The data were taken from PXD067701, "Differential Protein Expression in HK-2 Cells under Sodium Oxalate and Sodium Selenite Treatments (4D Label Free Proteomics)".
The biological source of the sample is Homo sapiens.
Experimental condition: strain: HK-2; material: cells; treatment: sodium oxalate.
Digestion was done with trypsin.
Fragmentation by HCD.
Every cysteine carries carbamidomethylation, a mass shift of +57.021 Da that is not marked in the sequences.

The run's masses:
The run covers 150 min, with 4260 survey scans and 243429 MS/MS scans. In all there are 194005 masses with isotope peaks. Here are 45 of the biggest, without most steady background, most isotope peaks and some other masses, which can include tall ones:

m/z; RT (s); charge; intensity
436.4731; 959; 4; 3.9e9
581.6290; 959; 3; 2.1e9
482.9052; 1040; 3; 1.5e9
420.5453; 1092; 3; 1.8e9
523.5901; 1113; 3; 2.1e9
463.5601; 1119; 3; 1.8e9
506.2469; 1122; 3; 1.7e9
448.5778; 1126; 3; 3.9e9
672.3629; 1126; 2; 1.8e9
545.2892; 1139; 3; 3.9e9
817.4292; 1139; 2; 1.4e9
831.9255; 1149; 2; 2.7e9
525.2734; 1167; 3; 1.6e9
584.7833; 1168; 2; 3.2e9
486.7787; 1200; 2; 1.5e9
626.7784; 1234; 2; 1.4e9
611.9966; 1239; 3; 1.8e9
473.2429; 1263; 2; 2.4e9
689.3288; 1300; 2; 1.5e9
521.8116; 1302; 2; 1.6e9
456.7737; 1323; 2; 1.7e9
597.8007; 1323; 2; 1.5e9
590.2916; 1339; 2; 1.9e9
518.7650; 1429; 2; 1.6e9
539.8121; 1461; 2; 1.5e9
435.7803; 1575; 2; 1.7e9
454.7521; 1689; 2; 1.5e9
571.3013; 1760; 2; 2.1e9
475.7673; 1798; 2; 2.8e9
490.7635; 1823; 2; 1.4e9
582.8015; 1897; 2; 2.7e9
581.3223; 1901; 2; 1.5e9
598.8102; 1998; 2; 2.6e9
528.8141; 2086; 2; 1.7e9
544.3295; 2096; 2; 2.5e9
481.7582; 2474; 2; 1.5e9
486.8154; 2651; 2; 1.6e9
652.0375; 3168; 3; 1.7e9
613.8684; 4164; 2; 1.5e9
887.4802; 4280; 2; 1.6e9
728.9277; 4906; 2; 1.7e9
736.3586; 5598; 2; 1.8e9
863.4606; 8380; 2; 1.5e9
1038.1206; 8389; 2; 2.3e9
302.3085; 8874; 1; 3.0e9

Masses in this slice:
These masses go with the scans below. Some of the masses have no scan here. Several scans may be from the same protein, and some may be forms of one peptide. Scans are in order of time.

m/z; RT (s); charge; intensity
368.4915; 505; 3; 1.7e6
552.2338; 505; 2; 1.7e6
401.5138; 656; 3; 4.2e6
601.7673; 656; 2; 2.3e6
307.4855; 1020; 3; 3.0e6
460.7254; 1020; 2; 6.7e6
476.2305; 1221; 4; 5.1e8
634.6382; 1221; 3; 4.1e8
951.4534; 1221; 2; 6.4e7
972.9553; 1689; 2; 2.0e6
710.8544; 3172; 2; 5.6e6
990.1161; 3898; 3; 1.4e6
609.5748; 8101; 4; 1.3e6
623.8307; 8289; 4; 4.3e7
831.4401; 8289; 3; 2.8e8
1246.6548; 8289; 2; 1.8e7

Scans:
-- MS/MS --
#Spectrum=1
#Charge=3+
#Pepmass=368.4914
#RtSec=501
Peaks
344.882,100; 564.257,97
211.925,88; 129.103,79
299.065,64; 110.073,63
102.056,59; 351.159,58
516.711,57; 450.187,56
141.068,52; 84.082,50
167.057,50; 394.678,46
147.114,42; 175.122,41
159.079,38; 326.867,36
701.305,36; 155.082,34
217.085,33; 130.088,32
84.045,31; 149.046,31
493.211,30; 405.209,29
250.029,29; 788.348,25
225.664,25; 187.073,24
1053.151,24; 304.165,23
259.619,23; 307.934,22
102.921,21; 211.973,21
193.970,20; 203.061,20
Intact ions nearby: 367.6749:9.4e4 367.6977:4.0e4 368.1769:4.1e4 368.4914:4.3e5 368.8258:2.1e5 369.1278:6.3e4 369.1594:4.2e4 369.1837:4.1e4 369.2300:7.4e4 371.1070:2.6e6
Peaks accounted for: 147.114 y1; 493.211 y4; 564.257 y5; 701.305 y6; 351.159 y6++; 788.348 y7; 394.678 y7++; 516.711 y9++; 187.073 b2; 129.103 y1-H2O; 130.088 y1-NH3; 450.187 y8-H2O++; 159.079 a2; 84.045 imm. E-H2O; 84.082 imm. K-NH3; 102.056 imm. E; 110.073 imm. H
Rank 1: ADESHAGCEK
Assignment confidence: 99%
Lower-ranked matches: nothing close
Source protein: Albumin (ALB, P02769, Bos taurus), a common contaminant

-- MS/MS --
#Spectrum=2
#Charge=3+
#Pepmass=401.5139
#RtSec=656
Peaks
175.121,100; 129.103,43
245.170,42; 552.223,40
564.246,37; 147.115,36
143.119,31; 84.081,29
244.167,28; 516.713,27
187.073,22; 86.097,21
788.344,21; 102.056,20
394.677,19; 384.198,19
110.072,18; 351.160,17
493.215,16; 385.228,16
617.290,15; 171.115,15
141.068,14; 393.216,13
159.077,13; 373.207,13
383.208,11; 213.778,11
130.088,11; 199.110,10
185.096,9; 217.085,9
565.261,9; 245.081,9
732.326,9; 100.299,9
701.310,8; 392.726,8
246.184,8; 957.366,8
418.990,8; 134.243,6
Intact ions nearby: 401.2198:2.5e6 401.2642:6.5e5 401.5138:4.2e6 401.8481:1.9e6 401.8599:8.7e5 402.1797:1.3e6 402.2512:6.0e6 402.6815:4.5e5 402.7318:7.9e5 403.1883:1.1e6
Relative to scan 1, the neutral mass is about 99.07 Da heavier. The peaks in common include that scan's y1, y4, y5, y6, y6++, y7, y7++ and y9++.
Peaks accounted for: 147.115 y1; 493.215 y4; 564.246 y5; 701.310 y6; 351.160 y6++; 788.344 y7; 394.677 y7++; 516.713 y9++; 552.223 y10++; 171.115 b2; 129.103 y1-H2O; 130.088 y1-NH3; 143.119 a2; 84.081 imm. K-NH3; 102.056 imm. E; 110.072 imm. H
Rank 1: VADESHAGCEK
Assignment confidence: 99%
Lower-ranked matches: nothing close
Source protein: Albumin (ALB, P02769, Bos taurus), a common contaminant

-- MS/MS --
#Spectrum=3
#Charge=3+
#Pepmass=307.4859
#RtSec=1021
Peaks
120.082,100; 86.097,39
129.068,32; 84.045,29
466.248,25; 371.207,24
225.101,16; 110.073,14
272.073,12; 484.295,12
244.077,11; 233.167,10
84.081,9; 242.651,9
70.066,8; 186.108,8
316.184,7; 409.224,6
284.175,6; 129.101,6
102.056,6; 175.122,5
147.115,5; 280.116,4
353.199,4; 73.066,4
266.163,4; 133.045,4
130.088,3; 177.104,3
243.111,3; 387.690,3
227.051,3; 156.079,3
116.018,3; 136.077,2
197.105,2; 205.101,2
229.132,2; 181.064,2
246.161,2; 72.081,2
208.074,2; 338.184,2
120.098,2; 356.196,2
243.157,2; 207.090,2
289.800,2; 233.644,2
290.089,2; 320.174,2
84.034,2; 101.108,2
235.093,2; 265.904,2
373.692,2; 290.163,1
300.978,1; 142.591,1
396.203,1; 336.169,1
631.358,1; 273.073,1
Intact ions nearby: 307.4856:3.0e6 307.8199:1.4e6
Peaks accounted for: 147.115 y1; 284.175 y2; 142.591 y2++; 371.207 y3; 186.108 y3++; 484.295 y4; 242.651 y4++; 631.358 y5; 316.184 y5++; 396.203 y6++; 290.089 b2; 130.088 y1-NH3; 266.163 y2-H2O; 353.199 y3-H2O; 177.104 y3-H2O++; 233.644 y4-H2O++; 387.690 y6-NH3++; 272.073 b2-H2O; 102.056 a1; 197.105 internal-SH-CO; 207.090 internal-SH-H2O; 225.101 internal-SH; 320.174 internal-LSH-H2O; 338.184 internal-LSH; 84.045 imm. E-H2O; 84.081 imm. K-NH3; 86.097 imm. L/I; 101.108 imm. K; 110.073 imm. H; 120.082 imm. F; 133.045 imm. C(cam)
Rank 1: ECFLSHK
Assignment confidence: 99%
Lower-ranked matches: nothing close
Source protein: Albumin (ALB, P02769, Bos taurus), a common contaminant

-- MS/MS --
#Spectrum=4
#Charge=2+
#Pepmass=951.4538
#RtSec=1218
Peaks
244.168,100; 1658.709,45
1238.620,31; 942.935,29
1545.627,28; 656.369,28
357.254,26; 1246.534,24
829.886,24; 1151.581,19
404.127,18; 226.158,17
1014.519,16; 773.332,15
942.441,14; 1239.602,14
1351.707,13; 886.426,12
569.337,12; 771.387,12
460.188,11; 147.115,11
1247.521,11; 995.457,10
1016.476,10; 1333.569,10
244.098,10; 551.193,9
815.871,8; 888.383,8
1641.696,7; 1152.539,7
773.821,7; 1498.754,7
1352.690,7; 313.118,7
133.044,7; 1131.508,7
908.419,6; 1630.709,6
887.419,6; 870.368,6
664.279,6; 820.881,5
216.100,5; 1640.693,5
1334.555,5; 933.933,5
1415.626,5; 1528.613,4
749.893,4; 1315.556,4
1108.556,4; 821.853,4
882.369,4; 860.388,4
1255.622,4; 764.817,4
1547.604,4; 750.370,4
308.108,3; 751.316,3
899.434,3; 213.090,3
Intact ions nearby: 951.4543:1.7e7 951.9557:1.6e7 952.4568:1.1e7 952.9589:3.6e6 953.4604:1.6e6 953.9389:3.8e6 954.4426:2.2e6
Peaks accounted for: 147.115 y1; 244.168 y2; 357.254 y3; 569.337 y5; 656.369 y6; 771.387 y7; 886.426 y8; 1014.519 y9; 1151.581 y10; 1238.620 y11; 1351.707 y12; 1498.754 y13; 749.893 y13++; 829.886 y14++; 244.098 b2; 404.127 b3; 551.193 b4; 664.279 b5; 751.316 b6; 888.383 b7; 1016.476 b8; 1131.508 b9; 1246.534 b10; 1333.569 b11; 1545.627 b13; 773.332 b13++; 1658.709 b14; 226.158 y2-H2O; 820.881 y14-H2O++; 870.368 b7-H2O; 1315.556 b11-H2O; 1528.613 b13-NH3; 764.817 b13-NH3++; 1640.693 b14-H2O; 1641.696 b14-NH3; 216.100 a2; 860.388 a7; 942.441 precursor-H2O++; 942.935 precursor-NH3++; 213.090 internal-PD; 308.108 internal-CF; 133.044 imm. C(cam)
Rank 1: NECFLSHKDDSPDLPK
Assignment confidence: 99%
Lower-ranked matches: nothing close
Source protein: Albumin (ALB, P02769, Bos taurus), a common contaminant

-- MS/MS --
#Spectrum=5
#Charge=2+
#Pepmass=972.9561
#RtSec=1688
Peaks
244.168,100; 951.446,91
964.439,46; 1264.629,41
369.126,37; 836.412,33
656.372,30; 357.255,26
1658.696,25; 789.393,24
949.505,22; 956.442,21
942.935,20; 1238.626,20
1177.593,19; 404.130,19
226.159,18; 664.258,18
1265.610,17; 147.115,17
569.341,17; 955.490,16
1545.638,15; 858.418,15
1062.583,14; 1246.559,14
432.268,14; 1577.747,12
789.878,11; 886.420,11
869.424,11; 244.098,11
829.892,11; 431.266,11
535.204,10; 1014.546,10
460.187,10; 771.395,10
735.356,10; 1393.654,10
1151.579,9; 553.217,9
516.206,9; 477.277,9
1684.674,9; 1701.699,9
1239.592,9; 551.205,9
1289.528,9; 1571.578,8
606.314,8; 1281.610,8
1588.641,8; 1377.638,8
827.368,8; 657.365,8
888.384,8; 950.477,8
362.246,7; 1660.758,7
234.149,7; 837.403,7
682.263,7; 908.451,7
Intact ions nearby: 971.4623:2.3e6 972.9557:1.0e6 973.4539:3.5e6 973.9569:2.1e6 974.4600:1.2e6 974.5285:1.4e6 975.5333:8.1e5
Against scan 4, this peptide measures about 43.00 Da heavier. The peaks in common include scan 4's b7, y1, y2, y3, y5, y6, y7 and y8. Shifted by that mass: scan 4's b10 to 1289.528, b13 to 1588.641, b14 to 1701.699, y11 to 1281.610.
Peaks accounted for: 147.115 y1; 244.168 y2; 357.255 y3; 569.341 y5; 656.372 y6; 771.395 y7; 886.420 y8; 1281.610 y11; 244.098 b2; 404.130 b3; 551.205 b4; 888.384 b7; 1289.528 b10; 1588.641 b13; 1701.699 b14; 226.159 y2-H2O; 1377.638 y12-NH3; 1571.578 b13-NH3; 1684.674 b14-NH3; 964.439 precursor-NH3++
Rank 1: NECFLSHK[+43.0058]DDSPDLPK
Assignment confidence: 65%
Lower-ranked matches: nothing close
Source protein: Albumin (ALB, P02769, Bos taurus), a common contaminant, if the peptide is right

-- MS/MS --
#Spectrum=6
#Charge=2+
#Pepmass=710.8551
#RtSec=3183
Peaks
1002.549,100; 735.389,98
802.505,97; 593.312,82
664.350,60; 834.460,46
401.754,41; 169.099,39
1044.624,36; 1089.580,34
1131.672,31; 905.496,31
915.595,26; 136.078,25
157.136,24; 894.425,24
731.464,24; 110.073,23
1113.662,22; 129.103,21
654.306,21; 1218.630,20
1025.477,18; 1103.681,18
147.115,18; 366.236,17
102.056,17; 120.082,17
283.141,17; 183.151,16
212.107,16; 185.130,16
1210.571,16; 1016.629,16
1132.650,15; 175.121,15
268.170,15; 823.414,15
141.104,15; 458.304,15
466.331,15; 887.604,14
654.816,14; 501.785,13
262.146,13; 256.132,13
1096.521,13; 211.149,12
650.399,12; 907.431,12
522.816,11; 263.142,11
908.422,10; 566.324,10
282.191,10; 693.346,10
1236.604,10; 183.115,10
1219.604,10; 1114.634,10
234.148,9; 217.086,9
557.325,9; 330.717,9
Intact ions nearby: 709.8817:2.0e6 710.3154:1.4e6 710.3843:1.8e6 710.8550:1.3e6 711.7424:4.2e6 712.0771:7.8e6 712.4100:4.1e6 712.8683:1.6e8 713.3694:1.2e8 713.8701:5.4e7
Peaks accounted for: 147.115 y1; 262.146 y2; 894.425 y8; 1025.477 y9; 1096.521 y10; 1210.571 y11; 654.306 y12++; 211.149 b2; 129.103 y1-H2O; 183.151 a2; 102.056 imm. E
Rank 1: LPNAMAISEMTDK
Assignment confidence: 85%
Lower-ranked matches: nothing close
Source protein: ADP-ribosylation factor 4 (ARF4, P18085)

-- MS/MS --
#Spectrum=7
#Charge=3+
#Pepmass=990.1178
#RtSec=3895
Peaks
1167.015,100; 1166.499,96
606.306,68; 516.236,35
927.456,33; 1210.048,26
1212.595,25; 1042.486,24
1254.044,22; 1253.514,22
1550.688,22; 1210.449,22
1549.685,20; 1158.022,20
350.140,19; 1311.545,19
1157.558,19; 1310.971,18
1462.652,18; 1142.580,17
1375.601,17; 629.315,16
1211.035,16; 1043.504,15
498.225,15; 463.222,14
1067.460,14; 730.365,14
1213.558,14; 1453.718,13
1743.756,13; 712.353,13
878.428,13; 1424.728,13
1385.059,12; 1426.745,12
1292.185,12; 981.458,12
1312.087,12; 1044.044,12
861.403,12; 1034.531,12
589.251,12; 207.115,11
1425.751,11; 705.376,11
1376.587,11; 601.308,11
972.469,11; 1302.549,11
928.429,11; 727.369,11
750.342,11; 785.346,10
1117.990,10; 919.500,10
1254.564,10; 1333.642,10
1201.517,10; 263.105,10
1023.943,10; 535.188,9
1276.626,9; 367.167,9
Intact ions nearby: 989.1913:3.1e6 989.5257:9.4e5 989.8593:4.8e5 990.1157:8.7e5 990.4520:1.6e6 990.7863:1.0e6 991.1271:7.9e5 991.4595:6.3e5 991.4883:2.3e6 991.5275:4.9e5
Peaks accounted for: 1462.652 y13; 1549.685 y14; 1743.756 y16; 1023.943 y19++; 1067.460 y20++; 1117.990 y21++; 1166.499 y22++; 1210.048 y23++; 463.222 b4; 1167.015 b23++; 1201.517 y23-NH3++; 1302.549 y25-NH3++; 1375.601 y26-H2O++; 1550.688 y14 isotope
Rank 1: LSFDSSPTSSTDGHSSYGLDSGFCTISR
Assignment confidence: 90%
Lower-ranked matches: nothing close
Source protein: Cdc42 effector protein 1 (CDC42EP1, Q00587)

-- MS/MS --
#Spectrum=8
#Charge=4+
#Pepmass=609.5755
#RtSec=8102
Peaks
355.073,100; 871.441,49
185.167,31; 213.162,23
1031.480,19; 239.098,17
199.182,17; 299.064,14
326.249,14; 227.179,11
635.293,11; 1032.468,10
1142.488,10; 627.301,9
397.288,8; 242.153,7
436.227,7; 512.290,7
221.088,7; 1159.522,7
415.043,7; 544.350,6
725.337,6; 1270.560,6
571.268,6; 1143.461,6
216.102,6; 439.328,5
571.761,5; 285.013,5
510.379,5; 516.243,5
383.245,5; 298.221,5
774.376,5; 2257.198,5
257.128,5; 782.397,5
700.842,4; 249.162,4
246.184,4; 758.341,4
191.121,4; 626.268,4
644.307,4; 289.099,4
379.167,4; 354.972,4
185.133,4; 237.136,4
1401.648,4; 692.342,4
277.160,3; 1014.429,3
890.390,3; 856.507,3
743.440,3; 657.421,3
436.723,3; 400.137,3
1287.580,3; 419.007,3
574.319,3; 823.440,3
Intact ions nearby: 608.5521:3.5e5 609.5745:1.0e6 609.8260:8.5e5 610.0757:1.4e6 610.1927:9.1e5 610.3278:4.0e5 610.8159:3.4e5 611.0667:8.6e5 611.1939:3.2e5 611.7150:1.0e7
Peaks accounted for: 246.184 y2; 383.245 y3; 512.290 y4; 627.301 y5; 774.376 y6; 871.441 y7; 436.227 y7++; 1031.480 y8; 516.243 y8++; 1159.522 y9; 1287.580 y10; 644.307 y10++; 700.842 y11++; 213.162 b2; 326.249 b3; 439.328 b4; 510.379 b5; 657.421 b6; 1014.429 y8-NH3; 1142.488 y9-NH3; 571.268 y9-H2O++; 571.761 y9-NH3++; 1270.560 y10-NH3; 635.293 y10-H2O++; 692.342 y11-NH3++; 185.167 a2; 185.133 internal-IA; 199.182 internal-LI-CO; 216.102 internal-SQ; 227.179 internal-LI; 237.136 internal-HV; 242.153 internal-LQ; 249.162 internal-YL-CO; 257.128 internal-QQ; 277.160 internal-YL; 289.099 internal-QC; 379.167 internal-SQY; 397.288 internal-VLIA; 626.268 internal-PFDEH; 725.337 internal-PFDEHV
Rank 1: LVLIAFSQYLQQCPFDEHVK
Assignment confidence: 99%
Lower-ranked matches: nothing close
Source protein: Albumin (ALB, P02769, Bos taurus), a common contaminant

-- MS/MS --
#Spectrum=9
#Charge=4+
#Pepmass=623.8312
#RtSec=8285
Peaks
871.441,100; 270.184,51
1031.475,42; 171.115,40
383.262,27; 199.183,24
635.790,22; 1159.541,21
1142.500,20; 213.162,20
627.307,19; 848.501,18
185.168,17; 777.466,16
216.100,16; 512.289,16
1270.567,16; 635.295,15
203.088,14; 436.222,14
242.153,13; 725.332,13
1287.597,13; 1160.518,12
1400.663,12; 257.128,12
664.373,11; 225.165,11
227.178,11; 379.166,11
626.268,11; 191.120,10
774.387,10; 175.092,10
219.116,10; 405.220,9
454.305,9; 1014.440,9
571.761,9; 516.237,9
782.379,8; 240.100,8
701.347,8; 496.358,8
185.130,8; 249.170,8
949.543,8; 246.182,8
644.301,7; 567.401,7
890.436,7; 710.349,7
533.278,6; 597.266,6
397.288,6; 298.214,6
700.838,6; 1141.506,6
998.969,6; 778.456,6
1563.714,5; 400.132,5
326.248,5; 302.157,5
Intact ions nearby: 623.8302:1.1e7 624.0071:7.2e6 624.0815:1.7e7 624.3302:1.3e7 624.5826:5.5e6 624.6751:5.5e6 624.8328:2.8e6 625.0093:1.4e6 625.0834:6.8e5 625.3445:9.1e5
Relative to scan 8, this peptide measures about 57.02 Da heavier. Shared peaks include scan 8's y7, y7++, y8, y8++, y9, y10, y10++ and y11++. Moved by the same mass: scan 8's b2 to 270.184 (b3 here), b3 to 383.262 (b4 here), b4 to 496.358 (b5 here), b5 to 567.401 (b6 here).
Peaks accounted for: 246.182 y2; 512.289 y4; 627.307 y5; 774.387 y6; 871.441 y7; 436.222 y7++; 1031.475 y8; 516.237 y8++; 1159.541 y9; 1287.597 y10; 644.301 y10++; 1400.663 y11; 700.838 y11++; 1563.714 y12; 782.379 y12++; 998.969 y16++; 171.115 b2; 270.184 b3; 383.262 b4; 496.358 b5; 567.401 b6; 1014.440 y8-NH3; 1141.506 y9-H2O; 1142.500 y9-NH3; 571.761 y9-NH3++; 1270.567 y10-NH3; 635.295 y10-H2O++; 635.790 y10-NH3++; 185.130 internal-IA; 185.168 internal-LV-CO; 191.120 internal-AF-CO; 199.183 internal-LI-CO; 213.162 internal-LV; 216.100 internal-SQ; 219.116 internal-AF; 227.178 internal-LI; 242.153 internal-LQ; 257.128 internal-QQ; 298.214 internal-LIA; 326.248 internal-LVL; 379.166 internal-SQY; 405.220 internal-QYL; 533.278 internal-QYLQ; 725.332 internal-PFDEHV
Rank 1: GLVLIAFSQYLQQCPFDEHVK
Assignment confidence: 99%
Lower-ranked matches: nothing close
Source protein: Albumin (ALB, P02769, Bos taurus), a common contaminant

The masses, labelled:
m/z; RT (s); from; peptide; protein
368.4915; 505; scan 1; ADESHAGCEK; ALB of Bos taurus, a contaminant
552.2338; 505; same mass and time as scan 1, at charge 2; ADESHAGCEK; ALB of Bos taurus, a contaminant
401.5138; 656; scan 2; VADESHAGCEK; ALB of Bos taurus, a contaminant
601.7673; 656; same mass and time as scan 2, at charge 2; VADESHAGCEK; ALB of Bos taurus, a contaminant
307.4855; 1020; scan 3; ECFLSHK; ALB of Bos taurus, a contaminant
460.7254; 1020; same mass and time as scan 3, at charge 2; ECFLSHK; ALB of Bos taurus, a contaminant
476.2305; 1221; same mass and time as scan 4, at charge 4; NECFLSHKDDSPDLPK; ALB of Bos taurus, a contaminant
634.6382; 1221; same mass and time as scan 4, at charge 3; NECFLSHKDDSPDLPK; ALB of Bos taurus, a contaminant
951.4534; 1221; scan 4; NECFLSHKDDSPDLPK; ALB of Bos taurus, a contaminant
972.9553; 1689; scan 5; NECFLSHK[+43.0058]DDSPDLPK (uncertain); ALB of Bos taurus, a contaminant, if the peptide is right
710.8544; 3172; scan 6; LPNAMAISEMTDK; ARF4
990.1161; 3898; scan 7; LSFDSSPTSSTDGHSSYGLDSGFCTISR; CDC42EP1
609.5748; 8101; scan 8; LVLIAFSQYLQQCPFDEHVK; ALB of Bos taurus, a contaminant
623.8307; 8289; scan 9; GLVLIAFSQYLQQCPFDEHVK; ALB of Bos taurus, a contaminant
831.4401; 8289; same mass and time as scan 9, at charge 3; GLVLIAFSQYLQQCPFDEHVK; ALB of Bos taurus, a contaminant
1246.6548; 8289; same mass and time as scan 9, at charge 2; GLVLIAFSQYLQQCPFDEHVK; ALB of Bos taurus, a contaminant

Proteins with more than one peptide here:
- Scans 1, 2, 3, 4, 8 and 9: 6 peptides of Albumin (ALB, P02769, Bos taurus), a common contaminant. These scans cover residues 45-65, 78-88 and 123-138 of its 607 residues. Scan 5 may belong here too.